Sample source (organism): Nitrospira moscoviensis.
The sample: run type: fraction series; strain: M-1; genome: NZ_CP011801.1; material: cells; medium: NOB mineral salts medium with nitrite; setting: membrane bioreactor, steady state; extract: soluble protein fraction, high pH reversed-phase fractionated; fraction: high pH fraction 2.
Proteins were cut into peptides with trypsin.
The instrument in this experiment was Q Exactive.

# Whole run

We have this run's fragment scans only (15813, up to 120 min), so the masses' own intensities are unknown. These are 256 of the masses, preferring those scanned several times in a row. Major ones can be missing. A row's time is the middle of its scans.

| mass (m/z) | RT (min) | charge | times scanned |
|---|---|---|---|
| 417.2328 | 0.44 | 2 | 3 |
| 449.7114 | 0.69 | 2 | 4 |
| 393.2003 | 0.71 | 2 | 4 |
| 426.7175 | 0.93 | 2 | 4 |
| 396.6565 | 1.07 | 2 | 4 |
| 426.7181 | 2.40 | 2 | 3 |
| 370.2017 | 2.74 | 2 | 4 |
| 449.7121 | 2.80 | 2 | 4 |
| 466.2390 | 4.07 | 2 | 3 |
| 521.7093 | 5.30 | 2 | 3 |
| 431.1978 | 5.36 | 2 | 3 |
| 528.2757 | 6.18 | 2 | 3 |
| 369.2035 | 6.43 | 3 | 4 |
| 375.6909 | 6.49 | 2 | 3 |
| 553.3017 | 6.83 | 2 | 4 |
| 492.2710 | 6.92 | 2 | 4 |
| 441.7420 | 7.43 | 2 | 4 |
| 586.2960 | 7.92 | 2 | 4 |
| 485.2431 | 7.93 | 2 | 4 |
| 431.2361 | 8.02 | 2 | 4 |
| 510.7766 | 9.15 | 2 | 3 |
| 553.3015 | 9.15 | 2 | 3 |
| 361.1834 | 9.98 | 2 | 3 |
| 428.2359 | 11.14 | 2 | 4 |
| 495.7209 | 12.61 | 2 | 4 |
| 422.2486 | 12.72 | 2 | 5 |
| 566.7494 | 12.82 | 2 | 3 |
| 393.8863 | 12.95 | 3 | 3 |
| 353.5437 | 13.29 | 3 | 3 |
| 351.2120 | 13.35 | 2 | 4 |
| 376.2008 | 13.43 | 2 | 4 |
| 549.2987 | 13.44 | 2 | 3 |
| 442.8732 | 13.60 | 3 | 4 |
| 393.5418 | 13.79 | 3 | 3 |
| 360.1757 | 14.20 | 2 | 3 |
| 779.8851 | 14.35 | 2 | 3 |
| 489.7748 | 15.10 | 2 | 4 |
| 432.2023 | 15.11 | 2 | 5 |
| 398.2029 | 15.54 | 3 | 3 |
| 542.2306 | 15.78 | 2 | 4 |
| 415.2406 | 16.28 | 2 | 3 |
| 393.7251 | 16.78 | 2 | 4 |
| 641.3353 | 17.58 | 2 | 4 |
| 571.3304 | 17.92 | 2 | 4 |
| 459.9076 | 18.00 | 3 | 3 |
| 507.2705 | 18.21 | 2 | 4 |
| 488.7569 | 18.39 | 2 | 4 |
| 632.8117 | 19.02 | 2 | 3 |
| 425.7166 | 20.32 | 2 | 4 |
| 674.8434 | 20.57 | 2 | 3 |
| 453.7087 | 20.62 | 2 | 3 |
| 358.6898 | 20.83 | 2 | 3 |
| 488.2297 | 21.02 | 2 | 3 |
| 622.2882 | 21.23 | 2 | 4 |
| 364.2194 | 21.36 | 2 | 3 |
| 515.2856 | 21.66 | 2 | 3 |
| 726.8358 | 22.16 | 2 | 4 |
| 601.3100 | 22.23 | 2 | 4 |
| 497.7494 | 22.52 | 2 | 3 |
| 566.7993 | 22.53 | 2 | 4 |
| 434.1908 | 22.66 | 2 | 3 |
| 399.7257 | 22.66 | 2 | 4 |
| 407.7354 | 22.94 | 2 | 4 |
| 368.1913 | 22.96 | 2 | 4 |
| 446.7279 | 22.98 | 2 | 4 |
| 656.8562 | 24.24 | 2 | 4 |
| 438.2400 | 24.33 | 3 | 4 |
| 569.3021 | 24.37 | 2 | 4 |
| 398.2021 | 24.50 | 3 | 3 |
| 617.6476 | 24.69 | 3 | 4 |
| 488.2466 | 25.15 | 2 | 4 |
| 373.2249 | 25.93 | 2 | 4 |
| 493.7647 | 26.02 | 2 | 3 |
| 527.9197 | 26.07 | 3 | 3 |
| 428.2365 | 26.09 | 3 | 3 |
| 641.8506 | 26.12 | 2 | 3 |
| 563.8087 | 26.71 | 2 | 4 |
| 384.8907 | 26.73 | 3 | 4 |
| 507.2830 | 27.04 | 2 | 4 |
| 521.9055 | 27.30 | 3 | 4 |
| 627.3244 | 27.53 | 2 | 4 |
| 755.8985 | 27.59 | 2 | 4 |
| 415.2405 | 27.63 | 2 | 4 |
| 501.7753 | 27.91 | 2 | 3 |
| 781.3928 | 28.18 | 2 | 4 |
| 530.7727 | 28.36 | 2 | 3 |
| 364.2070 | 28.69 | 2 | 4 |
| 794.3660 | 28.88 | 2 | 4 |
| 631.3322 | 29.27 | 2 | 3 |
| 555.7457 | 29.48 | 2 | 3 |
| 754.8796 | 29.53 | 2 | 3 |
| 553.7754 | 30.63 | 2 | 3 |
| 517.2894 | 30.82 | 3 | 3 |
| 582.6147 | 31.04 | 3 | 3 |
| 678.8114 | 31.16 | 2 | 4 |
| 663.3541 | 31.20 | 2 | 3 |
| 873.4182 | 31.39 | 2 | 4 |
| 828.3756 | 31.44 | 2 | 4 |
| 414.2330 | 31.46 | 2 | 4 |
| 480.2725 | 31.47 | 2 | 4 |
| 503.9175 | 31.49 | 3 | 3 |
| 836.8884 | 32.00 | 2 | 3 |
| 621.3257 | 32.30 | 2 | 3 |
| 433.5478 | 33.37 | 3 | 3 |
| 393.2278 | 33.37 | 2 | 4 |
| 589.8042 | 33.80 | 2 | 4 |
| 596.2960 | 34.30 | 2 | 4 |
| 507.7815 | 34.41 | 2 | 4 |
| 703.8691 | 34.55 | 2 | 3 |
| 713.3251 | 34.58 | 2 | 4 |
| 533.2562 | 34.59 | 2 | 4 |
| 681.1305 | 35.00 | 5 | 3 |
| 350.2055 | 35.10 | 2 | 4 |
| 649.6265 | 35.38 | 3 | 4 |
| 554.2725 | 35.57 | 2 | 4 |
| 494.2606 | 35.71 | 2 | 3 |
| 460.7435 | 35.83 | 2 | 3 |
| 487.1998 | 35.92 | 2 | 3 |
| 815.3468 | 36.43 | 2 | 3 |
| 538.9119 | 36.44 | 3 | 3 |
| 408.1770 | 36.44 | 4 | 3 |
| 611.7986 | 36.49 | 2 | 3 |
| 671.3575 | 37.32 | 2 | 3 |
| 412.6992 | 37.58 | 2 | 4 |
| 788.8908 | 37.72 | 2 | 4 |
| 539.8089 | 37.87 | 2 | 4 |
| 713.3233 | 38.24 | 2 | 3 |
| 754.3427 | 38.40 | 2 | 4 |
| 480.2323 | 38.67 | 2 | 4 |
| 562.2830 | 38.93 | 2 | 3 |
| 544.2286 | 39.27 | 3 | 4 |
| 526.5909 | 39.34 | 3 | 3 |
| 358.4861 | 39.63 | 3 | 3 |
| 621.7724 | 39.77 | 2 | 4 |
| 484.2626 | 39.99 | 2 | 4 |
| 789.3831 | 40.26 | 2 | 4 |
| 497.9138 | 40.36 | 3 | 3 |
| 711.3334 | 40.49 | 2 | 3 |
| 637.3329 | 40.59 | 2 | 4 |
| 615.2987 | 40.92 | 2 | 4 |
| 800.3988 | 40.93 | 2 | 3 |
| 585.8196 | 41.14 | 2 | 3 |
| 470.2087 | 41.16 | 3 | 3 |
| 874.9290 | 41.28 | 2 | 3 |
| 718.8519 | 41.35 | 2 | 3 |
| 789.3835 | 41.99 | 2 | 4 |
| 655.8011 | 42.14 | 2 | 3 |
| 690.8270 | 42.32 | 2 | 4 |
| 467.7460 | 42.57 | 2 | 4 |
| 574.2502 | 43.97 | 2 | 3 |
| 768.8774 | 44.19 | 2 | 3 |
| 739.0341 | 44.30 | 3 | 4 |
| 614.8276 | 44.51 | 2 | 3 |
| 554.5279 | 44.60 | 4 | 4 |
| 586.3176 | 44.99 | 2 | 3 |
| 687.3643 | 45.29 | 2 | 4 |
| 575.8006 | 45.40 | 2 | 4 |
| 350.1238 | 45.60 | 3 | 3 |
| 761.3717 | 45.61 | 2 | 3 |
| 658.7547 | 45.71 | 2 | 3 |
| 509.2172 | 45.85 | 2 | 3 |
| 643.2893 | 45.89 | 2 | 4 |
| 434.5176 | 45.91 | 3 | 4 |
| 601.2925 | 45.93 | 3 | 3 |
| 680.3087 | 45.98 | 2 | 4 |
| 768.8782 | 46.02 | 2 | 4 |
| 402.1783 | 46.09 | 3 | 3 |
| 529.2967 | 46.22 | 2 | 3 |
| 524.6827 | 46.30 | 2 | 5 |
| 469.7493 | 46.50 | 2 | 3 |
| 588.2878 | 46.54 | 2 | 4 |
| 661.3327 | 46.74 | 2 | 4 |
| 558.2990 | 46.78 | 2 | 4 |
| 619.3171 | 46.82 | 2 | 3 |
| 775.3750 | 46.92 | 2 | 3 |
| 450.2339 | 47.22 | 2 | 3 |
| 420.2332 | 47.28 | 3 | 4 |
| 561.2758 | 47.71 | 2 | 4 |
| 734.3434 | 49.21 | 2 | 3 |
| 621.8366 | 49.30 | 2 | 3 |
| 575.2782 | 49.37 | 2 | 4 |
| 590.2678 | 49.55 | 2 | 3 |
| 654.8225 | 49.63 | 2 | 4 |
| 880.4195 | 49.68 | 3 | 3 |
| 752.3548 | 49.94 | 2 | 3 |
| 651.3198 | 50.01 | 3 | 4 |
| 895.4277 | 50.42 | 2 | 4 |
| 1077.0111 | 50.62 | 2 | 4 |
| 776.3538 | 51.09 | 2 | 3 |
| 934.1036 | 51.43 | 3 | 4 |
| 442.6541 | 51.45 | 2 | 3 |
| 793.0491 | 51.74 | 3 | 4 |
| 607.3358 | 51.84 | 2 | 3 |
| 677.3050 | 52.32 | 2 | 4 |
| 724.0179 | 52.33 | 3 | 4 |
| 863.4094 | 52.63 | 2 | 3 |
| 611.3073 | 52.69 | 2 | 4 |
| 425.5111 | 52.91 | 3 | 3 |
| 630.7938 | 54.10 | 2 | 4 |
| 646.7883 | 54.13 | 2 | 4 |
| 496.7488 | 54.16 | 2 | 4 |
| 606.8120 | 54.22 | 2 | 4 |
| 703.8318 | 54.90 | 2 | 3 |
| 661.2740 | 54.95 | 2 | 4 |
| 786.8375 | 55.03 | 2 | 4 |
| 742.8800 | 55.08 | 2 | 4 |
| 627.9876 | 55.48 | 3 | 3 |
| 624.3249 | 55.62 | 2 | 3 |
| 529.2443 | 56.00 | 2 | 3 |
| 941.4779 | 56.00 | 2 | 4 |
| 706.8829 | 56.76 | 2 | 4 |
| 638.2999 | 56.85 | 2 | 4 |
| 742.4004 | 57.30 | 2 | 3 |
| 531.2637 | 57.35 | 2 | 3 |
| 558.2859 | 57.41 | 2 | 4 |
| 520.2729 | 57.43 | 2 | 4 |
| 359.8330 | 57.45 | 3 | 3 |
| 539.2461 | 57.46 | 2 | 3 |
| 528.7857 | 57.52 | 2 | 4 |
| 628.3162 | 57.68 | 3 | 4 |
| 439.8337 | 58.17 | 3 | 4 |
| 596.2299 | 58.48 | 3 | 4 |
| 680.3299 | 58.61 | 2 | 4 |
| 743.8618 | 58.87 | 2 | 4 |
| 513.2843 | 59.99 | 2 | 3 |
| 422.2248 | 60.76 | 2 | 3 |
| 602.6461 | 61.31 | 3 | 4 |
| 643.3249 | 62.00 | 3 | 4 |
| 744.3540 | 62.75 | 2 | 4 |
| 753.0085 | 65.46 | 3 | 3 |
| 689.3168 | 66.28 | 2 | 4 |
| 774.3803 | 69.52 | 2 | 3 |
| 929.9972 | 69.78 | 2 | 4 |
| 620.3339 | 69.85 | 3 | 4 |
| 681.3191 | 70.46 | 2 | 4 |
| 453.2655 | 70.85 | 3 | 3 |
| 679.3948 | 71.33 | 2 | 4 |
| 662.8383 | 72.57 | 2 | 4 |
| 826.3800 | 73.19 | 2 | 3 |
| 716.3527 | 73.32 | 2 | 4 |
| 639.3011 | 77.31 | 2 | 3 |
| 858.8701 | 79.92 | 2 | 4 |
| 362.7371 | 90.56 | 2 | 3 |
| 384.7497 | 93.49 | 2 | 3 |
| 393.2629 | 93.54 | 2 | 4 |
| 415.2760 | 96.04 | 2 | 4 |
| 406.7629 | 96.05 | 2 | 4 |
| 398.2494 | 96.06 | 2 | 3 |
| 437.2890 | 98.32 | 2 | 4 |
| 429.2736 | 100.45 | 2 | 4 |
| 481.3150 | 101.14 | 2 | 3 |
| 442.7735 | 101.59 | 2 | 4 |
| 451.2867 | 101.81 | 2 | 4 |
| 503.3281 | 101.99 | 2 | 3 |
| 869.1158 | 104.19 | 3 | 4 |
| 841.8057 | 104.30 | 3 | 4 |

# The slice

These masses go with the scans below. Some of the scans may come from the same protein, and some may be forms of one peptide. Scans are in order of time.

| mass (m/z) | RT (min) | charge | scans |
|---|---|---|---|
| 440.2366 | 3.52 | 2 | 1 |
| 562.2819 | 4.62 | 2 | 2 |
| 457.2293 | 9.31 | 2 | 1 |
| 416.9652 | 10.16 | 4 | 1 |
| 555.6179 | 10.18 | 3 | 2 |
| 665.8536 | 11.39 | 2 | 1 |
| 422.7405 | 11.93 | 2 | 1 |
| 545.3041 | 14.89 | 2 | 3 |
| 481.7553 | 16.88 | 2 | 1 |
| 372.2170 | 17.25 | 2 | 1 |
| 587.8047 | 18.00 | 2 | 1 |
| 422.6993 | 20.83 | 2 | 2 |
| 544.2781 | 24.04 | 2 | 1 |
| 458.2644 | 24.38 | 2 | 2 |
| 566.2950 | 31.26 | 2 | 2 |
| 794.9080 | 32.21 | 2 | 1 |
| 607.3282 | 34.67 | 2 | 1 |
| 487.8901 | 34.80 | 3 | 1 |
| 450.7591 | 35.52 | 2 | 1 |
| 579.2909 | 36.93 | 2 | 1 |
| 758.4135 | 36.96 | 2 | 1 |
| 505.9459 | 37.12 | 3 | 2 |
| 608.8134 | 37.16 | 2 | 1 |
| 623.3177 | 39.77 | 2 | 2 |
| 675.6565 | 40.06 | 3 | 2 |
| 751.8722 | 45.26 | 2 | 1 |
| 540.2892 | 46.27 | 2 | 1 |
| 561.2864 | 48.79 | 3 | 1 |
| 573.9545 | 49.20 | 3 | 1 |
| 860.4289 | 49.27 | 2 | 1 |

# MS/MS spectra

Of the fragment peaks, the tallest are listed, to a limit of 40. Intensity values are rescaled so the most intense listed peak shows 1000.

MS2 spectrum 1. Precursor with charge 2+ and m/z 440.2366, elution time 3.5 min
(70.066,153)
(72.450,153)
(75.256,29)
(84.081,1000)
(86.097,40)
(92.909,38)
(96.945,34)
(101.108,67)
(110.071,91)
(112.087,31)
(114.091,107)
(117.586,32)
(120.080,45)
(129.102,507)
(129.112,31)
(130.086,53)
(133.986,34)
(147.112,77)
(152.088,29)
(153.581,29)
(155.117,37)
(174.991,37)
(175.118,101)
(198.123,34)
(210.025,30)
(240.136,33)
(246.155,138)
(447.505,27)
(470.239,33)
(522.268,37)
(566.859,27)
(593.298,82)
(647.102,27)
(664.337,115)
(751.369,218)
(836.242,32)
Labelled peaks: 175.118 y1 +R, 246.155 y2 +A, 522.268 y4 +FE, 593.298 y5 +A, 664.337 y6 +A, 751.369 y7 +S, 198.123 b2-H2O, 101.108 a1, 84.081 Imm-K-NH3, 112.087 Imm-R-NH3, 120.080 Imm-F, 129.112 Imm-R
Assignment: KSAAFEAR
Certainty: 99%
Source protein: HEAT repeat domain-containing protein (NITMOv2_2409, A0A0K2GD76)

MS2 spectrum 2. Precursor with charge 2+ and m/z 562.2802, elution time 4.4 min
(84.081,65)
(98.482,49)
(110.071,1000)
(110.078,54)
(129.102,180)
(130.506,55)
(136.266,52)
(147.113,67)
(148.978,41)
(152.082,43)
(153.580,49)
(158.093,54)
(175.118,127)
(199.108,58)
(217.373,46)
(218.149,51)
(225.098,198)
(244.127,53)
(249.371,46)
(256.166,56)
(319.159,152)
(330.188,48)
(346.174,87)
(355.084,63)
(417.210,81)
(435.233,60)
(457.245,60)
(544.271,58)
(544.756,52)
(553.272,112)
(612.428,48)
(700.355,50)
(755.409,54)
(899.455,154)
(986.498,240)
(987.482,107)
Labelled peaks: 175.118 y1 +R, 457.245 y4 +GPQ, 755.409 y7 +LNA, 899.455 y9 +GS, 986.498 y10 +S, 225.098 b2 +HS, 158.093 y1-NH3, 553.272 p-H2O++, 110.071 Imm-H
Assignment: HSGSLNAGPQR
Certainty: 99%
Source protein: histidine kinase (NITMOv2_3271, A0A0K2GFN3)

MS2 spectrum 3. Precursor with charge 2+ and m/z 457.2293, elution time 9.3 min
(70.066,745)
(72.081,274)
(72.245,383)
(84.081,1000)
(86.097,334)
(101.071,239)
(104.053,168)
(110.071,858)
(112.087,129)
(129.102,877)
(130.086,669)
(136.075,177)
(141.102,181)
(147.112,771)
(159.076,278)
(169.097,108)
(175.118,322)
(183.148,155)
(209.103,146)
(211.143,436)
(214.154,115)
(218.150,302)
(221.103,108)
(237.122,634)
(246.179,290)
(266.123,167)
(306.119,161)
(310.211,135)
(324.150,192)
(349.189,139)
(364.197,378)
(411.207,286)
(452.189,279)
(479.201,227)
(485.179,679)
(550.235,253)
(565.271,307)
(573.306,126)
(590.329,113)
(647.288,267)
Labelled peaks: 147.112 y1 +K, 218.150 y2 +A, 349.189 y3 +M, 590.329 y5 +QL, 364.197 y6++ +H, 452.189 b4, 565.271 b5 +L, 129.102 y1-H2O, 130.086 y1-NH3, 573.306 y5-NH3, 306.119 b3-H2O, 159.076 a2, 84.081 Imm-K-NH3, 86.097 Imm-L/I, 101.071 Imm-Q, 104.053 Imm-M, 110.071 Imm-H
Assignment: DAHQLMAK
Certainty: 99%
Source protein: Inosine-5'-monophosphate dehydrogenase (guaB, A0A0K2G9X3)

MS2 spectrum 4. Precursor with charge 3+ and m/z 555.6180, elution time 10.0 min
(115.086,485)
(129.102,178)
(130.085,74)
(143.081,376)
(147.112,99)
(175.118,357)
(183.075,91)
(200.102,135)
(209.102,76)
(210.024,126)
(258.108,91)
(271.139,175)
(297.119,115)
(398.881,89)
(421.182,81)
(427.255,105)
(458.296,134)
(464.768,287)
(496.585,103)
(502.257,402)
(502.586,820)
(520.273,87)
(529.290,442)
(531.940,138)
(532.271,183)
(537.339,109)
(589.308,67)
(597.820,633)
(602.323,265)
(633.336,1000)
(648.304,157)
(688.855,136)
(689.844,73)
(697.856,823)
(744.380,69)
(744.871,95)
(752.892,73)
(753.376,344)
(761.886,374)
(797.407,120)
Labelled peaks: 175.118 y1 +R, 602.323 y6, 464.768 y9++ +AVR, 529.290 y10++ +E, 597.820 y11++ +H, 633.336 y12++ +A, 697.856 y13++ +E, 761.886 y14++ +Q, 797.407 y15++ +A, 531.940 y15+++, 143.081 b2 +AA, 271.139 b3 +Q, 532.271 b10++, 589.308 y11-NH3++, 688.855 y13-H2O++, 753.376 y14-NH3++, 115.086 a2, 200.102 int(AQ), 209.102 int(AH), 258.108 int(QE)
Assignment: AAQEAHEAVRPTSAAR
Certainty: 99%
Source protein: DNA topoisomerase 1 (topA, A0A0K2G8P4)

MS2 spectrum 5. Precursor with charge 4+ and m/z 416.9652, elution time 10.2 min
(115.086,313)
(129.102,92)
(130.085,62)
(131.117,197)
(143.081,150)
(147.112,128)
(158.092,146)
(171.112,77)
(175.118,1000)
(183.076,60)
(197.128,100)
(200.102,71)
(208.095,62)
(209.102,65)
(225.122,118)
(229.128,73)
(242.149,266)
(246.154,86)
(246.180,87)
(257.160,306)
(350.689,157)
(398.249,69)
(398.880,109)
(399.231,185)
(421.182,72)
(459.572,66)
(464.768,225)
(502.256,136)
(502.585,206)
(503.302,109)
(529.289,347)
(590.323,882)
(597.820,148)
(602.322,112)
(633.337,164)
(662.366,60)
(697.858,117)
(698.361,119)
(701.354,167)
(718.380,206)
Same neutral mass as scan 4, in a different charge state and at about the same time. Recurring here: that scan's b2, y1, y6, y9++, y10++, y11++, y12++ and y13++.
Labelled peaks: 175.118 y1 +R, 246.154 y2 +A, 602.322 y6, 464.768 y9++ +AVR, 529.289 y10++ +E, 597.820 y11++ +H, 398.880 y11+++, 633.337 y12++ +A, 697.858 y13++ +E, 143.081 b2 +AA, 158.092 y1-NH3, 229.128 y2-NH3, 115.086 a2, 171.112 int(AV), 200.102 int(AQ), 209.102 int(AH), 698.361 y13++ iso1
Assignment: AAQEAHEAVRPTSAAR
Certainty: 99%
Source protein: DNA topoisomerase 1 (topA, A0A0K2G8P4)

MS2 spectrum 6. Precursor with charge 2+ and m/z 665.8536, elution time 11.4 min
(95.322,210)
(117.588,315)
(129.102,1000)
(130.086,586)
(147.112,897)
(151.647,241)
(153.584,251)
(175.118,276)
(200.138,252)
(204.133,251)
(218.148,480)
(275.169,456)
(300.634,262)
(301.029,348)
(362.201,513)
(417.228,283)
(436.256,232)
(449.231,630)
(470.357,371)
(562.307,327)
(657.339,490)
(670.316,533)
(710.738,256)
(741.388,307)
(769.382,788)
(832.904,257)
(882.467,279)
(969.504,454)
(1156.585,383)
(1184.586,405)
Labelled peaks: 147.112 y1 +K, 218.148 y2 +A, 275.169 y3 +G, 362.201 y4 +S, 449.231 y5 +S, 562.307 y6 +L, 670.316 b6, 769.382 b7 +V, 882.467 b8 +L, 969.504 b9 +S, 1184.586 b12 +SGA, 129.102 y1-H2O, 130.086 y1-NH3, 200.138 y2-H2O, 1156.585 y12-H2O, 741.388 a7, 657.339 p-NH3++
Assignment: RQGEQAVLSSGAK
Certainty: 99%
Source protein: dTDP-4-dehydrorhamnose reductase (rfbD, A0A0K2GG00)

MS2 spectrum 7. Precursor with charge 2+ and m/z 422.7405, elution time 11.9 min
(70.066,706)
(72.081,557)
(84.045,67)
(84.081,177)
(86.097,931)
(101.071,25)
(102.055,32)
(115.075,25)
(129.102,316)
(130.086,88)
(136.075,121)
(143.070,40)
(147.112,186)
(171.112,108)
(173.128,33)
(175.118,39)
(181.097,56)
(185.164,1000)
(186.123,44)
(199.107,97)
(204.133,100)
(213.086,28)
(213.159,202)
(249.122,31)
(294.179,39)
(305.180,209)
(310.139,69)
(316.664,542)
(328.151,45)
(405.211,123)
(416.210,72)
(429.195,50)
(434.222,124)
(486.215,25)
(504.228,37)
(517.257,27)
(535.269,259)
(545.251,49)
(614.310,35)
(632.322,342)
Labelled peaks: 147.112 y1 +K, 204.133 y2 +G, 305.180 y3 +T, 434.222 y4 +E, 535.269 y5 +T, 632.322 y6 +P, 316.664 y6++, 213.159 b2 +LV, 129.102 y1-H2O, 130.086 y1-NH3, 186.123 y2-H2O, 416.210 y4-H2O, 517.257 y5-H2O, 614.310 y6-H2O, 185.164 a2, 171.112 int(PT-CO), 181.097 int(PT-H2O), 199.107 int(PT), 310.139 int(PTE-H2O), 328.151 int(PTE), 429.195 int(PTET), 486.215 int(PTETG), 70.066 Imm-P, 72.081 Imm-V, 84.045 Imm-E-H2O, 84.081 Imm-K-NH3, 86.097 Imm-L/I, 102.055 Imm-E
Assignment: LVPTETGK
Certainty: 99%
Source protein: DNA topoisomerase 1 (topA, A0A0K2G8P4)

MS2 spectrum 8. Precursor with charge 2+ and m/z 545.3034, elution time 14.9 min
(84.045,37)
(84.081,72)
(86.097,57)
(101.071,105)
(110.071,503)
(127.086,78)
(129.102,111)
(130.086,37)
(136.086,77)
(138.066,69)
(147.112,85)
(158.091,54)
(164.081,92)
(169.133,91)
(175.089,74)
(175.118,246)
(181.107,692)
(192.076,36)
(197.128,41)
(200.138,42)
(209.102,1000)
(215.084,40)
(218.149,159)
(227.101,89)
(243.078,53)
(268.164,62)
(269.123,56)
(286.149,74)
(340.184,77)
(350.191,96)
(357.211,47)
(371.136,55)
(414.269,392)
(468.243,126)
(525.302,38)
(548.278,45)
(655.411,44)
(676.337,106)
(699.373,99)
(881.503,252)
Labelled peaks: 147.112 y1 +K, 218.149 y2 +A, 414.269 y4 +PV, 655.411 y6 +LQ, 881.503 y8 +PE, 209.102 b2 +HA, 548.278 b5 +PEL, 676.337 b6 +Q, 129.102 y1-H2O, 130.086 y1-NH3, 200.138 y2-H2O, 525.302 y5-NH3, 181.107 a2, 169.133 int(PV-CO), 197.128 int(PV), 227.101 int(PE), 268.164 int(PVA), 340.184 int(PEL), 468.243 int(PELQ), 84.045 Imm-E-H2O, 84.081 Imm-K-NH3, 86.097 Imm-L/I, 101.071 Imm-Q, 110.071 Imm-H
Assignment: HAPELQPVAK
Certainty: 99%
Source protein: Alpha,alpha-trehalose-phosphate synthase (UDP-forming) (NITMOv2_2494, A0A0K2GE99)

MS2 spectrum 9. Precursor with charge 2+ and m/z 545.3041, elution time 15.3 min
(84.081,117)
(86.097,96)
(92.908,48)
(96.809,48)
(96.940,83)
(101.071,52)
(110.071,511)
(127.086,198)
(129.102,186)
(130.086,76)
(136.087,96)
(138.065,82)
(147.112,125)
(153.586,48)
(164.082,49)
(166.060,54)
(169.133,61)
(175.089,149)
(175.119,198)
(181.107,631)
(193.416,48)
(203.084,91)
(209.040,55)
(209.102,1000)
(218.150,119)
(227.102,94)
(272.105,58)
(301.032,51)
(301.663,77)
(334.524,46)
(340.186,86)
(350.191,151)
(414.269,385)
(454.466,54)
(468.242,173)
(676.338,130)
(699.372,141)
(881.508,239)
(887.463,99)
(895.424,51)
The same precursor as scan 8 and at about the same time. Recurring here: scan 8's b2, b6, y1, y2, y4 and y8.
Labelled peaks: 147.112 y1 +K, 218.150 y2 +A, 414.269 y4 +PV, 881.508 y8, 209.102 b2 +HA, 676.338 b6, 129.102 y1-H2O, 130.086 y1-NH3, 181.107 a2, 227.102 int(PE), 340.186 int(PEL), 468.242 int(PELQ), 84.081 Imm-K-NH3, 86.097 Imm-L/I, 101.071 Imm-Q, 110.071 Imm-H
Assignment: HAPELQPVAK
Certainty: 90%
Source protein: Alpha,alpha-trehalose-phosphate synthase (UDP-forming) (NITMOv2_2494, A0A0K2GE99)

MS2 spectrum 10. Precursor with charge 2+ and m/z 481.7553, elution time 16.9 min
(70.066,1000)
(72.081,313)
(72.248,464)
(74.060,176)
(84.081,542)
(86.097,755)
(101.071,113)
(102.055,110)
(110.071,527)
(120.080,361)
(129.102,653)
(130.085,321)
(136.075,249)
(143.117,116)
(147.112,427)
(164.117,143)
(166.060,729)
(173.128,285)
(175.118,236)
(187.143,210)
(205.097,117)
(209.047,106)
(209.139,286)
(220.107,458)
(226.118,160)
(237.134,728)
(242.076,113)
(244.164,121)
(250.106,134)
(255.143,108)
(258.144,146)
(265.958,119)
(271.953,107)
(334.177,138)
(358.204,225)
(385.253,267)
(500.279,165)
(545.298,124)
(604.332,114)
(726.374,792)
Labelled peaks: 175.118 y1 +R, 385.253 y3 +LP, 500.279 y4 +D, 726.374 y6 +PE, 237.134 b2 +VH, 255.143 y2-NH3, 209.139 a2, 70.066 Imm-P, 72.081 Imm-V, 86.097 Imm-L/I, 102.055 Imm-E, 110.071 Imm-H
Assignment: VHPEDLPR
Certainty: 98%
Source protein: histidine kinase (NITMOv2_3271, A0A0K2GFN3)

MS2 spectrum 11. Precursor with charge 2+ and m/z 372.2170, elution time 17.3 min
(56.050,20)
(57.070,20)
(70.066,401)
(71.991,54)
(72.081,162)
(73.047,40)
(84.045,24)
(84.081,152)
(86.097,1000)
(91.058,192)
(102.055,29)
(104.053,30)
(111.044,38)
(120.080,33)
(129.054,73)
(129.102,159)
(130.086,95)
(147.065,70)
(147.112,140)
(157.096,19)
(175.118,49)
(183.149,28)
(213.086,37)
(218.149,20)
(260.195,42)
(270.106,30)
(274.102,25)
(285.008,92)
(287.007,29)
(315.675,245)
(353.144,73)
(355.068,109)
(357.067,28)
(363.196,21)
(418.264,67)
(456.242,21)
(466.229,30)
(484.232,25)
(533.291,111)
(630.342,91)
Labelled peaks: 147.112 y1 +K, 260.195 y2 +I, 418.264 y4 +GT, 533.291 y5 +D, 630.342 y6 +P, 315.675 y6++, 129.102 y1-H2O, 130.086 y1-NH3, 466.229 b5-H2O, 183.149 a2, 213.086 int(PD), 270.106 int(PDG), 274.102 int(DGT), 70.066 Imm-P, 84.081 Imm-K-NH3, 86.097 Imm-L/I
Assignment: LPDGTIK
Certainty: 99%
Source protein: DNA topoisomerase 1 (topA, A0A0K2G8P4)

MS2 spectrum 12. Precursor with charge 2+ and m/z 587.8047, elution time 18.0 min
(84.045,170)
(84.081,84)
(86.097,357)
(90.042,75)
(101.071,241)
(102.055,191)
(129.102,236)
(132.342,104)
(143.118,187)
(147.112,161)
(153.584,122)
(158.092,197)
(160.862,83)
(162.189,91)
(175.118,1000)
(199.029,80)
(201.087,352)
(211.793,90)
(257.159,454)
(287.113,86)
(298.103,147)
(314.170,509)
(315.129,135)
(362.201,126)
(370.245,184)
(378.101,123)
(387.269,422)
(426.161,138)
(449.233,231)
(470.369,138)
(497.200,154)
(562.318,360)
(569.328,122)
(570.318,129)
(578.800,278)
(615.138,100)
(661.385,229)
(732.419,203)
Against scan 6, this peptide measures about 156.10 Da lighter. Shared peaks include that scan's y1, y4, y5 and y6.
Labelled peaks: 147.112 y1 +K, 362.201 y4 +SGA, 449.233 y5 +S, 562.318 y6 +L, 661.385 y7 +V, 732.419 y8 +A, 315.129 b3 +QGE, 129.102 y1-H2O, 257.159 y3-H2O, 298.103 b3-NH3, 426.161 b4-NH3, 497.200 b5-NH3, 101.071 a1, 158.092 a2, 578.800 p-H2O++, 84.045 Imm-E-H2O, 84.081 Imm-K-NH3, 86.097 Imm-L/I, 102.055 Imm-E
Assignment: QGEQAVLSSGAK
Certainty: 99%
Source protein: dTDP-4-dehydrorhamnose reductase (rfbD, A0A0K2GG00)

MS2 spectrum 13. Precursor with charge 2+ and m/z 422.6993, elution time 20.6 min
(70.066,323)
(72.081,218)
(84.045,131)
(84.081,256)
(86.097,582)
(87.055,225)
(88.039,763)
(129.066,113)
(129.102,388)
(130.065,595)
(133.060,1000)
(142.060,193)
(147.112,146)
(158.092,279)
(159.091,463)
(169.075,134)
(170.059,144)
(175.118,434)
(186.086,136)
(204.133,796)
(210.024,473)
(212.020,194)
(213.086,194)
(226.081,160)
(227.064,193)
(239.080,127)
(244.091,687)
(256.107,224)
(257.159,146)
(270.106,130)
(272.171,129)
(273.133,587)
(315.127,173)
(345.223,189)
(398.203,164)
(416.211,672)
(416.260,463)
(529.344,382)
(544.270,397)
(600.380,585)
Labelled peaks: 147.112 y1 +K, 204.133 y2 +G, 416.211 y4 +PD, 544.270 y6 +GA, 129.102 y1-H2O, 398.203 y4-H2O, 87.055 a1, 273.133 a2, 270.106 int(PDG), 70.066 Imm-P, 84.081 Imm-K-NH3, 88.039 Imm-D, 159.091 Imm-W
Assignment: NWGAPDGK
Certainty: 99%
Source protein: Lipoprotein (NITMOv2_0409, A0A0K2G7D5)
Likely also present: DQALAAVR, 2+, precursor 422.24. Ions: 175.118 y1, 244.091 b2, 315.127 b3, 345.223 y3, 416.260 y4, 529.344 y5, 600.380 y6

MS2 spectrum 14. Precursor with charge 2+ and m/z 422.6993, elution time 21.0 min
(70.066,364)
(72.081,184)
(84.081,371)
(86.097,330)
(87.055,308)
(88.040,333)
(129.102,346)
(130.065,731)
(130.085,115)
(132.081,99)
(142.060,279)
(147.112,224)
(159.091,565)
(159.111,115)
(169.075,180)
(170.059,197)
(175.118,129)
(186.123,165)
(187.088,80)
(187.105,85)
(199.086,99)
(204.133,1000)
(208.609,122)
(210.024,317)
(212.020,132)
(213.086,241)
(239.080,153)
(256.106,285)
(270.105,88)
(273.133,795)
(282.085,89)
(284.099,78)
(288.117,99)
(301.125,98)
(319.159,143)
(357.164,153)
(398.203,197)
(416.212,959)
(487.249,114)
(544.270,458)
Same precursor as scan 13 and at about the same time. The peaks in common include scan 13's y1, y2, y4 and y6.
Labelled peaks: 147.112 y1 +K, 204.133 y2 +G, 319.159 y3 +D, 416.212 y4 +P, 208.609 y4++, 487.249 y5 +A, 544.270 y6 +G, 301.125 b2 +NW, 129.102 y1-H2O, 130.085 y1-NH3, 186.123 y2-H2O, 187.105 y2-NH3, 398.203 y4-H2O, 357.164 y7-NH3++, 284.099 b2-NH3, 87.055 a1, 273.133 a2, 213.086 int(PD), 270.105 int(PDG), 70.066 Imm-P, 84.081 Imm-K-NH3, 88.040 Imm-D, 159.091 Imm-W
Assignment: NWGAPDGK
Certainty: 99%
Source protein: Lipoprotein (NITMOv2_0409, A0A0K2G7D5)

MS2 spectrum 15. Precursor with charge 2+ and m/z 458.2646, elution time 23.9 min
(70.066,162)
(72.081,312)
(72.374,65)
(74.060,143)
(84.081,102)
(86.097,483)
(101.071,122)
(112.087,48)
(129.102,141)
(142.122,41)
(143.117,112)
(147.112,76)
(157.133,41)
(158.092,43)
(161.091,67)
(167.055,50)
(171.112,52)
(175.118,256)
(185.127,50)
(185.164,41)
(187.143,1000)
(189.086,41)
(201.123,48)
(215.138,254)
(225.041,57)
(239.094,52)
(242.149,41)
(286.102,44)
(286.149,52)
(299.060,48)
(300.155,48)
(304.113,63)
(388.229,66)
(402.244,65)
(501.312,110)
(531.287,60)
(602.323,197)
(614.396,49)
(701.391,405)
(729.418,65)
Labelled peaks: 175.118 y1 +R, 402.244 y3 +VQ, 531.287 y4 +E, 602.323 y5 +A, 701.391 y6 +V, 215.138 b2 +TI, 158.092 y1-NH3, 286.149 y2-NH3, 74.060 a1, 187.143 a2, 143.117 int(VA-CO), 171.112 int(VA), 300.155 int(VAE), 72.081 Imm-V, 86.097 Imm-L/I, 101.071 Imm-Q, 112.087 Imm-R-NH3
Assignment: TIVAEVQR
Certainty: 99%
Source protein: NADH-quinone oxidoreductase subunit D (nuoD, A0A0K2G6W7)
Likely also present: TSDIIAAAR, 2+, precursor 459.25. Ions: 189.086 b2, 304.113 b3, 388.229 y4, 501.312 y5, 614.396 y6, 729.418 y7

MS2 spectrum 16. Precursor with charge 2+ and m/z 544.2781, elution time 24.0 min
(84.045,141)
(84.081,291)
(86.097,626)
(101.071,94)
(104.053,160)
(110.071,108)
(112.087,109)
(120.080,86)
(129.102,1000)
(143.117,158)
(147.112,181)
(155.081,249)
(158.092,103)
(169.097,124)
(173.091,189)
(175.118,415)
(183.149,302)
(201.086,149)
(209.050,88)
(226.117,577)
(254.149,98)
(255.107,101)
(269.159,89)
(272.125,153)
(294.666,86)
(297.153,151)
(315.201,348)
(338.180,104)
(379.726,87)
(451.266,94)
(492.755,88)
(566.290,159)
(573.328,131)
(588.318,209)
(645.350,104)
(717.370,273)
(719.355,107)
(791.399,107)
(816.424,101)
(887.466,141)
Labelled peaks: 175.118 y1 +R, 338.180 y2 +Y, 451.266 y3 +L, 588.318 y4 +H, 294.666 y4++, 717.370 y5 +E, 816.424 y6 +V, 887.466 y7 +A, 201.086 b2 +EA, 272.125 b3 +A, 158.092 y1-NH3, 173.091 a2, 84.045 Imm-E-H2O, 86.097 Imm-L/I, 110.071 Imm-H, 112.087 Imm-R-NH3
Assignment: EAAVEHLYR
Certainty: 99%
Source protein: histidine kinase (NITMOv2_3271, A0A0K2GFN3)

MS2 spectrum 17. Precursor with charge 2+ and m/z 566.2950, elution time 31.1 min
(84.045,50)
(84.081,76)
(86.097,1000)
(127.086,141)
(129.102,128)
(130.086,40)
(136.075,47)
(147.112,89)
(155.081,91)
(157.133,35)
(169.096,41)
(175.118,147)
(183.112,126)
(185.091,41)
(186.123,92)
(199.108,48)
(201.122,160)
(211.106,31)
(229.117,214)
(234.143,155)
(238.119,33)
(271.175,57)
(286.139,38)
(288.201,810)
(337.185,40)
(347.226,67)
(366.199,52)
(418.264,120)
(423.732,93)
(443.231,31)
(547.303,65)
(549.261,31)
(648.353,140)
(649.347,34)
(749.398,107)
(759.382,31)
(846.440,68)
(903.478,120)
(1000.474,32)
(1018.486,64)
Labelled peaks: 147.112 y1 +K, 234.143 y2 +S, 347.226 y3 +L, 418.264 y4 +A, 547.303 y5 +E, 648.353 y6 +T, 749.398 y7 +T, 846.440 y8 +P, 423.732 y8++, 903.478 y9 +G, 1018.486 y10 +D, 229.117 b2 +LD, 286.139 b3 +G, 129.102 y1-H2O, 130.086 y1-NH3, 366.199 y7-H2O++, 443.231 y9-H2O++, 1000.474 y10-H2O, 211.106 b2-H2O, 201.122 a2, 127.086 int(GP-CO), 155.081 int(GP), 199.108 int(PT), 84.045 Imm-E-H2O, 84.081 Imm-K-NH3, 86.097 Imm-L/I
Assignment: LDGPTTEALSK
Certainty: 99%
Source protein: Cyanate hydratase (cynS, A0A0K2GAS4)

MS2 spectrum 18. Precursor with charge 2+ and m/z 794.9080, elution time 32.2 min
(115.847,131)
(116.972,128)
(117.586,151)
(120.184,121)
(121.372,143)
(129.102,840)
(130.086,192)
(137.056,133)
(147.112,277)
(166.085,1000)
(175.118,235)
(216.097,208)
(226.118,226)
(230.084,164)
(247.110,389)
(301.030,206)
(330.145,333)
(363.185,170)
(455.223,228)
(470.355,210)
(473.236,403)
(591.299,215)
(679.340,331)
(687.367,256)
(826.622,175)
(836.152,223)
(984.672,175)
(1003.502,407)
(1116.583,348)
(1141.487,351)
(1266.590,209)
Labelled peaks: 147.112 y1 +K, 363.185 y3 +SE, 591.299 y5 +DL, 1003.502 y9, 1116.583 y10 +I, 687.367 y12++ +KE, 216.097 b2 +TN, 473.236 b4 +KE, 129.102 y1-H2O, 130.086 y1-NH3, 455.223 b4-H2O
Assignment: TNKEIANNLDLSEK
Certainty: 90%
Source protein: Transcriptional regulatory protein LiaR (liaR, A0A0K2G7I0)

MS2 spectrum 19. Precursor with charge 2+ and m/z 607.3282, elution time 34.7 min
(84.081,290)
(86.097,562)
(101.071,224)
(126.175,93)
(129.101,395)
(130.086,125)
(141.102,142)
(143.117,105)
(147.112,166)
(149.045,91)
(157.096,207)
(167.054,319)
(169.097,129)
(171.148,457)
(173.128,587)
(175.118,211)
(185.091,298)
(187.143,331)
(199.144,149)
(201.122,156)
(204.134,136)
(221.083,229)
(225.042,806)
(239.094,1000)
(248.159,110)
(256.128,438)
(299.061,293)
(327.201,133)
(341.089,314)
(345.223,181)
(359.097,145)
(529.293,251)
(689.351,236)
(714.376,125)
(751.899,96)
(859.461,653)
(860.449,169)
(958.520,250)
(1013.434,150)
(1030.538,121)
Labelled peaks: 175.118 y1 +R, 345.223 y3 +VA, 689.351 y6 +TQD, 859.461 y8 +GI, 958.520 y9 +V, 185.091 b2 +SP, 256.128 b3 +A, 157.096 a2, 86.097 Imm-L/I, 101.071 Imm-Q
Assignment: SPAVGITQDVAR
Certainty: 99%
Source protein: Ferrochelatase (hemH, A0A0K2GAC0)

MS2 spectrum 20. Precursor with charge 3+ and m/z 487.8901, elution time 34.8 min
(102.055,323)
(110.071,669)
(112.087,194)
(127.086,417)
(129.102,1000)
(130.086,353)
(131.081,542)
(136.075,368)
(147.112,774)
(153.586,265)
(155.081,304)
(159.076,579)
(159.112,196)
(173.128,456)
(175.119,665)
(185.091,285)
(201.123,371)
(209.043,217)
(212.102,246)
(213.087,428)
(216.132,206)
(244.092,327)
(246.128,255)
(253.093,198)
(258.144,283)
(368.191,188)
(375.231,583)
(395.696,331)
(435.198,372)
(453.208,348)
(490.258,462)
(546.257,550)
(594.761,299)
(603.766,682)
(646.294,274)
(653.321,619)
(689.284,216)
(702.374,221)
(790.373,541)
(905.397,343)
Labelled peaks: 175.119 y1 +R, 375.231 y3 +LS, 490.258 y4 +D, 653.321 y5 +Y, 790.373 y6 +H, 395.696 y6++, 905.397 y7 +D, 453.208 y7++, 546.257 y9++ +SV, 603.766 y10++ +D, 435.198 y11+++ +P, 159.076 b2 +TG, 594.761 y10-H2O++, 131.081 a2, 127.086 int(GP-CO), 155.081 int(GP), 173.128 int(LS-CO), 185.091 int(PD-CO), 201.123 int(LS), 213.087 int(PD), 253.093 int(DH), 110.071 Imm-H, 112.087 Imm-R-NH3, 136.075 Imm-Y
Assignment: TGPDSVDHYDLSR
Certainty: 99%
Source protein: RND-type permease AcrB (acrB, A0A0K2GAM3)

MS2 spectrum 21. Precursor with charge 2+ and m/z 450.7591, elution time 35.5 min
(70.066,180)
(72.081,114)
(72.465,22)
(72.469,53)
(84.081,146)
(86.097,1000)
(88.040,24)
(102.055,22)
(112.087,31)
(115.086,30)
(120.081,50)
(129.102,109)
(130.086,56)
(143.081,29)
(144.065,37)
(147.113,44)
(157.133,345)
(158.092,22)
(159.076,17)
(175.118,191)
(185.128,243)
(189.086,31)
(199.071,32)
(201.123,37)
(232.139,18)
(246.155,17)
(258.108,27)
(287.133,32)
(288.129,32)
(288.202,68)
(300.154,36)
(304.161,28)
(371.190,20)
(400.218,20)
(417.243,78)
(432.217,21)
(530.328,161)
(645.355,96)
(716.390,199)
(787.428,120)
Labelled peaks: 175.118 y1 +R, 304.161 y2 +E, 417.243 y3 +I, 530.328 y4 +I, 645.355 y5 +D, 716.390 y6 +A, 787.428 y7 +A, 185.128 b2 +LA, 371.190 b4 +AD, 158.092 y1-NH3, 287.133 y2-NH3, 400.218 y3-NH3, 157.133 a2, 115.086 int(AA-CO), 143.081 int(AA), 258.108 int(AAD), 300.154 int(ADI), 86.097 Imm-L/I, 88.040 Imm-D, 102.055 Imm-E, 112.087 Imm-R-NH3
Assignment: LAADIIER
Certainty: 99%
Source protein: histidine kinase (NITMOv2_3271, A0A0K2GFN3)

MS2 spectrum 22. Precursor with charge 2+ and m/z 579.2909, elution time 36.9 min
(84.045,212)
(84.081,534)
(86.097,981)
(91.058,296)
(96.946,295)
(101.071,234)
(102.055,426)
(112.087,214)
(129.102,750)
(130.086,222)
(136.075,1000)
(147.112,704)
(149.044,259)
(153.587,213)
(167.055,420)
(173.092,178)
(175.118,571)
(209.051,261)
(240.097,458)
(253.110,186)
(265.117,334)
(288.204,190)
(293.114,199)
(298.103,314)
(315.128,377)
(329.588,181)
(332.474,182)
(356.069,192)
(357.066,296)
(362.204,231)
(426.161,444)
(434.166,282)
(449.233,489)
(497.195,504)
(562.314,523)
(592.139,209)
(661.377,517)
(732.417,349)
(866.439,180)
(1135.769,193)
Relative to scan 12, the neutral mass is about 17.03 Da lighter. Shared peaks include scan 12's y1, y4, y5, y6, y7 and y8. Shifted by that mass: that scan's b3 to 298.103.
Labelled peaks: 147.112 y1 +K, 362.204 y4 +SGA, 449.233 y5 +S, 562.314 y6 +L, 661.377 y7 +V, 732.417 y8 +A, 298.103 b3 +[Gln->pyro-Glu]-QGE, 426.161 b4 +Q, 497.195 b5 +A, 129.102 y1-H2O, 130.086 y1-NH3, 84.045 a1, 315.128 int(GEQ), 84.081 Imm-K-NH3, 86.097 Imm-L/I, 101.071 Imm-Q, 102.055 Imm-E
Assignment: [Gln->pyro-Glu]-QGEQAVLSSGAK
Certainty: 99%
Source protein: dTDP-4-dehydrorhamnose reductase (rfbD, A0A0K2GG00)

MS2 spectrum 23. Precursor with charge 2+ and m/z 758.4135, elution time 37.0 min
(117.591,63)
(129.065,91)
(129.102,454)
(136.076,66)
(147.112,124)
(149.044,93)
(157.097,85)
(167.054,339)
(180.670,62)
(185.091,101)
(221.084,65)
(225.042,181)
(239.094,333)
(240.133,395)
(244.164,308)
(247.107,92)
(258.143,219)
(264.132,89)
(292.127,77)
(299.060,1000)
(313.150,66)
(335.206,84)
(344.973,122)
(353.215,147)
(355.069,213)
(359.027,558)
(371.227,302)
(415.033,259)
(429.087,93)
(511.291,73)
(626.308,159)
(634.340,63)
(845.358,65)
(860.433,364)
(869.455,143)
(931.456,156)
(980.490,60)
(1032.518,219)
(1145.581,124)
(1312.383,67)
Labelled peaks: 147.112 y1 +K, 634.340 y6, 860.433 y8 +PE, 1032.518 y10 +TA, 258.143 b2 +EK, 371.227 b3 +L, 129.102 y1-H2O, 240.133 b2-H2O, 353.215 b3-H2O
Assignment: EKLITAPEGTSLEK
Certainty: 99%
Source protein: Inosine-5'-monophosphate dehydrogenase (guaB, A0A0K2G9X3)

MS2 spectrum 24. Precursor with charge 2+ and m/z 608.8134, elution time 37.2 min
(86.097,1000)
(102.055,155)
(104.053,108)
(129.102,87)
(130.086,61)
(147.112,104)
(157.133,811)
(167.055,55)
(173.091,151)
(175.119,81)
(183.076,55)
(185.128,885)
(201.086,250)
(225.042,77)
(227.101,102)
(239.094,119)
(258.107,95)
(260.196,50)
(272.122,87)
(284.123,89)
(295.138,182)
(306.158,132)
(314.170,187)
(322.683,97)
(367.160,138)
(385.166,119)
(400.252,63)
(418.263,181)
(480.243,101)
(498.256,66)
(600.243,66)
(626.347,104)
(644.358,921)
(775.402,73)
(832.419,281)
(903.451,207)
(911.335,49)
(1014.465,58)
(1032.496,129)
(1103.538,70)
Labelled peaks: 147.112 y1 +K, 260.196 y2 +I, 418.263 y4 +GT, 644.358 y6 +PE, 322.683 y6++, 775.402 y7 +M, 832.419 y8 +G, 903.451 y9 +A, 1032.496 y10 +E, 1103.538 y11 +A, 185.128 b2 +LA, 314.170 b3 +E, 129.102 y1-H2O, 130.086 y1-NH3, 400.252 y4-H2O, 626.347 y6-H2O, 157.133 a2, 173.091 int(AE-CO), 183.076 int(AE-H2O), 201.086 int(AE), 227.101 int(PE), 258.107 int(EAG), 272.122 int(AEA), 284.123 int(PEG), 498.256 int(PEGTI), 86.097 Imm-L/I, 102.055 Imm-E, 104.053 Imm-M
Assignment: LAEAGMPEGTIK
Certainty: 99%
Source protein: PIN domain-containing protein (NITMOv2_3011, A0A0K2GEP3)

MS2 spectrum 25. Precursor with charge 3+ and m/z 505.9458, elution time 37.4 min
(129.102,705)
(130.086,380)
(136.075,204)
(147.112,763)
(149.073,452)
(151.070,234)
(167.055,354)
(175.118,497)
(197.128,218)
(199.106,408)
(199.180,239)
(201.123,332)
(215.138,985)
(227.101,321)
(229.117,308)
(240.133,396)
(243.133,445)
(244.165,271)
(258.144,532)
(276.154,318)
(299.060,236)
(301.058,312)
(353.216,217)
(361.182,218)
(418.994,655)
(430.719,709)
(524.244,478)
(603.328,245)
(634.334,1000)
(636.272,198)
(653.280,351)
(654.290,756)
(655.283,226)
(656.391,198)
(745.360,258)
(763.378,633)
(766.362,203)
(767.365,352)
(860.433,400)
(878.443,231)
Same neutral mass as scan 23, in a different charge state and at about the same time. Shared peaks include that scan's b2, y1, y6 and y8.
Labelled peaks: 147.112 y1 +K, 276.154 y2 +E, 634.334 y6, 763.378 y7 +E, 860.433 y8 +P, 430.719 y8++, 258.144 b2 +EK, 656.391 b6, 129.102 y1-H2O, 130.086 y1-NH3, 240.133 b2-H2O, 353.216 b3-H2O
Assignment: EKLITAPEGTSLEK
Certainty: 90%
Source protein: Inosine-5'-monophosphate dehydrogenase (guaB, A0A0K2G9X3)

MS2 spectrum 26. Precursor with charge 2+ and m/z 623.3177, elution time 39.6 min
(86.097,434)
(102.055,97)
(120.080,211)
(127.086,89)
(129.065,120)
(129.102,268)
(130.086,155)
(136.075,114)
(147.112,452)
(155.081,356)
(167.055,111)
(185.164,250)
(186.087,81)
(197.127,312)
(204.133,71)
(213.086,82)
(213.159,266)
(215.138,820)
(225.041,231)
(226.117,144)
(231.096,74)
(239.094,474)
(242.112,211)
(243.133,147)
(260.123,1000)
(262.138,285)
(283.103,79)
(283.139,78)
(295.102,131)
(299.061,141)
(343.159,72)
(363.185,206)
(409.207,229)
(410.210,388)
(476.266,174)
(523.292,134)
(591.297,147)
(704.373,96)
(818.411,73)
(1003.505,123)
Compared with scan 18, the neutral mass is about 343.18 Da lighter. The peaks in common include scan 18's y1, y3, y5 and y9.
Labelled peaks: 147.112 y1 +K, 363.185 y3 +SE, 476.266 y4 +L, 591.297 y5 +D, 704.373 y6 +L, 818.411 y7 +N, 1003.505 y9 +AN, 243.133 b2 +EI, 129.102 y1-H2O, 130.086 y1-NH3, 410.210 b4-H2O, 102.055 a1, 215.138 a2, 343.159 int(NLD), 86.097 Imm-L/I
Assignment: EIANNLDLSEK
Certainty: 99%
Source protein: Transcriptional regulatory protein LiaR (liaR, A0A0K2G7I0)

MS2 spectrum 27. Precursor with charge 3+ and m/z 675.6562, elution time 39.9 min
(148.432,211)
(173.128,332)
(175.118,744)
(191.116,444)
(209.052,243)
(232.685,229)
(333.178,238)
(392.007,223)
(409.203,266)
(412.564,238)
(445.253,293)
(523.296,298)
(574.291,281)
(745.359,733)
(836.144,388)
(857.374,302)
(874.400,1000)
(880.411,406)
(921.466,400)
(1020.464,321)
Labelled peaks: 175.118 y1 +R, 445.253 y4 +QAA, 574.291 y5 +E, 745.359 y7 +NG, 874.400 y8 +E, 880.411 b8, 857.374 y8-NH3, 1020.464 b10-H2O
Assignment: LHSINGEEASIENGEQAAR
Certainty: 90%
Source protein: DNA topoisomerase 1 (topA, A0A0K2G8P4)

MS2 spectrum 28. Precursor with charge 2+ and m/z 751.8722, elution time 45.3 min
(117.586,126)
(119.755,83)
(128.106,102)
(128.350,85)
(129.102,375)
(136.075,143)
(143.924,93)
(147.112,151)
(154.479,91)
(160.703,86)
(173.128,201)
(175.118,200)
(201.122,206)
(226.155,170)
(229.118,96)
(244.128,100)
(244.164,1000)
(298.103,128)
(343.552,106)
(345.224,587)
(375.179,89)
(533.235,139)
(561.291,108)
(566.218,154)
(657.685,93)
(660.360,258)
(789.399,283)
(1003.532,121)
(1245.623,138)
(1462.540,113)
Labelled peaks: 175.118 y1 +R, 345.224 y3 +GI, 561.291 y5 +TD, 660.360 y6 +V, 789.399 y7 +E, 1003.532 y9 +TL, 1245.623 y12 +GAN, 298.103 b3-NH3
Assignment: QEGANTLEVTDGIR
Certainty: 99%
Source protein: RND-type permease AcrB (acrB, A0A0K2GAM3)

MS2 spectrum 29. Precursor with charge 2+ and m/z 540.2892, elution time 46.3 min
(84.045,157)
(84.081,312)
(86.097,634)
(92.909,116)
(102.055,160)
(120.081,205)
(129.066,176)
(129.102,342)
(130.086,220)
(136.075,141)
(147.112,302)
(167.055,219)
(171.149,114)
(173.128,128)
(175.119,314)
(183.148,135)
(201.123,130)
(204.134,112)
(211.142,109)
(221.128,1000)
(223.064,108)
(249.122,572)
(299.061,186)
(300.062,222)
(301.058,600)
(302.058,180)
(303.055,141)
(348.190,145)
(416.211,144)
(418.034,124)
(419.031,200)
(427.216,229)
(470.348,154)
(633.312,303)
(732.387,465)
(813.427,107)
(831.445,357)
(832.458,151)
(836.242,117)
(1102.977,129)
Labelled peaks: 175.119 y1 +R, 633.312 y5, 732.387 y6 +V, 831.445 y7 +V, 249.122 b2 +TF, 348.190 b3 +V, 813.427 y7-H2O, 221.128 a2, 173.128 int(SI-CO), 201.123 int(SI), 84.045 Imm-E-H2O, 86.097 Imm-L/I, 102.055 Imm-E, 120.081 Imm-F
Assignment: TFVVESIER
Certainty: 99%
Source protein: DNA topoisomerase 1 (topA, A0A0K2G8P4)

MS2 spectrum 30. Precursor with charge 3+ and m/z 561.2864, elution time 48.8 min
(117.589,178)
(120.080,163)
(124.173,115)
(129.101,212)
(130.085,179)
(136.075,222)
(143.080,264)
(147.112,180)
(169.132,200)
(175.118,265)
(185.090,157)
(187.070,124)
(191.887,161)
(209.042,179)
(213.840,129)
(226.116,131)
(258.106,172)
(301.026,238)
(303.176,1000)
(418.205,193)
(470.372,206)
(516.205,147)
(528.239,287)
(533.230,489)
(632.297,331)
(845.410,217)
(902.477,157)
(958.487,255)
Labelled peaks: 175.118 y1 +R, 303.176 y2 +Q, 418.205 y3 +D, 533.230 y4 +D, 632.297 y5 +V, 845.410 y7 +NV, 958.487 y8 +L, 143.080 b2 +AA, 528.239 b5 +QEQ, 516.205 y4-NH3, 226.116 int(QP), 258.106 int(QE)
Assignment: AAQEQPVLNVVDDQR
Certainty: 99%
Source protein: dTDP-4-dehydrorhamnose reductase (rfbD, A0A0K2GG00)

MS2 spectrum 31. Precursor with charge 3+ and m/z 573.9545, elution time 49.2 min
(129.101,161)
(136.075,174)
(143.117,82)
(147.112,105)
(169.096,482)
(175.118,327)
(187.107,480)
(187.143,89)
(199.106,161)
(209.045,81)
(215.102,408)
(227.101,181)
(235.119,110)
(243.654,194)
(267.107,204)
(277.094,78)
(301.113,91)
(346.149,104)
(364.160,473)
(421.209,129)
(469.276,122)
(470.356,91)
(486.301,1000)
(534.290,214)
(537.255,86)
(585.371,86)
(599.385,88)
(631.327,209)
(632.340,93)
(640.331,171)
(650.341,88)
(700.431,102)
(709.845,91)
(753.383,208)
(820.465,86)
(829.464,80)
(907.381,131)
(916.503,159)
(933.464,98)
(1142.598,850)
Labelled peaks: 175.118 y1 +R, 486.301 y4 +PTL, 243.654 y4++, 599.385 y5 +L, 700.431 y6 +T, 916.503 y8 +SE, 1142.598 y10 +PE, 640.331 y11++ +H, 753.383 y13++ +PE, 215.102 b2 +VD, 469.276 y4-NH3, 631.327 y11-H2O++, 187.107 a2, 199.106 int(PT), 227.101 int(PE), 235.119 int(HP), 267.107 int(EH), 346.149 int(PEH-H2O), 364.160 int(PEH)
Assignment: VDPEHPESETLPTLR
Certainty: 99%
Source protein: NADH-quinone oxidoreductase subunit D (nuoD, A0A0K2G6W7)

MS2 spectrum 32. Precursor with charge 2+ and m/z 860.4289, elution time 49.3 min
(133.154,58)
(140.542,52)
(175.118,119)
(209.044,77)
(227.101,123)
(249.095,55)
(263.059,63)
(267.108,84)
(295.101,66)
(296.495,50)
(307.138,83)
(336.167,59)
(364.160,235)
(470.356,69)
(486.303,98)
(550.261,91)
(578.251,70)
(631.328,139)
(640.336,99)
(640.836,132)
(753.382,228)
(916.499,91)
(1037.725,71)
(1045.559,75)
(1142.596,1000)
The same neutral mass as scan 31, at another charge and at about the same time. The peaks in common include that scan's y1, y4, y8, y10, y11++ and y13++.
Labelled peaks: 175.118 y1 +R, 486.303 y4 +PTL, 916.499 y8, 1045.559 y9 +E, 1142.596 y10 +P, 640.336 y11++ +H, 753.382 y13++ +PE, 578.251 b5, 631.328 y11-H2O++, 550.261 a5, 227.101 int(PE), 249.095 int(EH-H2O), 267.108 int(EH), 364.160 int(PEH), 640.836 y11++ iso1
Assignment: VDPEHPESETLPTLR
Certainty: 99%
Source protein: NADH-quinone oxidoreductase subunit D (nuoD, A0A0K2G6W7)

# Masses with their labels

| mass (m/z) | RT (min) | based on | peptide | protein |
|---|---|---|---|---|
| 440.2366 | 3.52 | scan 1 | KSAAFEAR | HEAT repeat domain-containing protein (A0A0K2GD76) |
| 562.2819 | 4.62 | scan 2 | HSGSLNAGPQR | histidine kinase (A0A0K2GFN3) |
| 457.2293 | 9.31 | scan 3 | DAHQLMAK | guaB |
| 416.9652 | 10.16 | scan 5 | AAQEAHEAVRPTSAAR | topA |
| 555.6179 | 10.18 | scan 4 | AAQEAHEAVRPTSAAR | topA |
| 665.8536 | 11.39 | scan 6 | RQGEQAVLSSGAK | rfbD |
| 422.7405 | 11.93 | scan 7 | LVPTETGK | topA |
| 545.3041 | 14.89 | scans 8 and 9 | HAPELQPVAK | Alpha,alpha-trehalose-phosphate synthase (UDP-forming) (A0A0K2GE99) |
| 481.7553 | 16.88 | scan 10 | VHPEDLPR | histidine kinase (A0A0K2GFN3) |
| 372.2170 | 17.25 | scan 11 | LPDGTIK | topA |
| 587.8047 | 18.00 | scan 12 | QGEQAVLSSGAK | rfbD |
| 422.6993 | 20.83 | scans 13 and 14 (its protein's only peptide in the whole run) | NWGAPDGK | Lipoprotein (A0A0K2G7D5) (rests on one peptide) |
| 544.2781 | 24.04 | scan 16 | EAAVEHLYR | histidine kinase (A0A0K2GFN3) |
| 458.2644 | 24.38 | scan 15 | TIVAEVQR | nuoD |
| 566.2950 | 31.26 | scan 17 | LDGPTTEALSK | cynS |
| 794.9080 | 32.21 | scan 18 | TNKEIANNLDLSEK | liaR |
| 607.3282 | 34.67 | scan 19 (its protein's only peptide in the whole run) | SPAVGITQDVAR | hemH (rests on one peptide) |
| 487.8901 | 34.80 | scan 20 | TGPDSVDHYDLSR | acrB |
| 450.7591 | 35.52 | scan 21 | LAADIIER | histidine kinase (A0A0K2GFN3) |
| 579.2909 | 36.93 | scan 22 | [Gln->pyro-Glu]-QGEQAVLSSGAK | rfbD |
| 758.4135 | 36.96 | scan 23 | EKLITAPEGTSLEK | guaB |
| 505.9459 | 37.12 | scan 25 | EKLITAPEGTSLEK | guaB |
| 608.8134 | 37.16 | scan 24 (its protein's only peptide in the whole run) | LAEAGMPEGTIK | PIN domain-containing protein (A0A0K2GEP3) (rests on one peptide) |
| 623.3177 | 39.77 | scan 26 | EIANNLDLSEK | liaR |
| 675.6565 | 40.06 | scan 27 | LHSINGEEASIENGEQAAR | topA |
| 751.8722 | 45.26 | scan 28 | QEGANTLEVTDGIR | acrB |
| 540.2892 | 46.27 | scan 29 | TFVVESIER | topA |
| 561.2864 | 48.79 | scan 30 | AAQEQPVLNVVDDQR | rfbD |
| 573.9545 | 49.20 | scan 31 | VDPEHPESETLPTLR | nuoD |
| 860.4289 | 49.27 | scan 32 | VDPEHPESETLPTLR | nuoD |

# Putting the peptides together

- Scans 2, 10, 16 and 21: 4 peptides of histidine kinase (NITMOv2_3271, A0A0K2GFN3). These scans cover residues 778-785, 974-981, 1479-1489 and 1605-1613 of its 1622 residues.
- Scans 3, 23 and 25: 2 peptides of Inosine-5'-monophosphate dehydrogenase (guaB, A0A0K2G9X3). These scans cover residues 109-116 and 156-169 of its 488 residues.
- Scans 4, 5, 7, 11, 27 and 29: 5 peptides of DNA topoisomerase 1 (topA, A0A0K2G8P4). These scans cover residues 215-233, 242-250, 346-361, 531-538 and 648-654 of its 780 residues.
- Scans 6, 12, 22 and 30: 3 peptides of dTDP-4-dehydrorhamnose reductase (rfbD, A0A0K2GG00). These scans cover residues 127-139 and 163-177 of its 283 residues.
- Scans 15, 31 and 32: 2 peptides of NADH-quinone oxidoreductase subunit D (nuoD, A0A0K2G6W7). These scans cover residues 13-27 and 123-130 of its 414 residues.
- Scans 18 and 26: 2 peptides of Transcriptional regulatory protein LiaR (liaR, A0A0K2G7I0). These scans cover residues 173-186 of its 223 residues.
- Scans 20 and 28: 2 peptides of RND-type permease AcrB (acrB, A0A0K2GAM3). These scans cover residues 286-299 and 851-863 of its 1089 residues.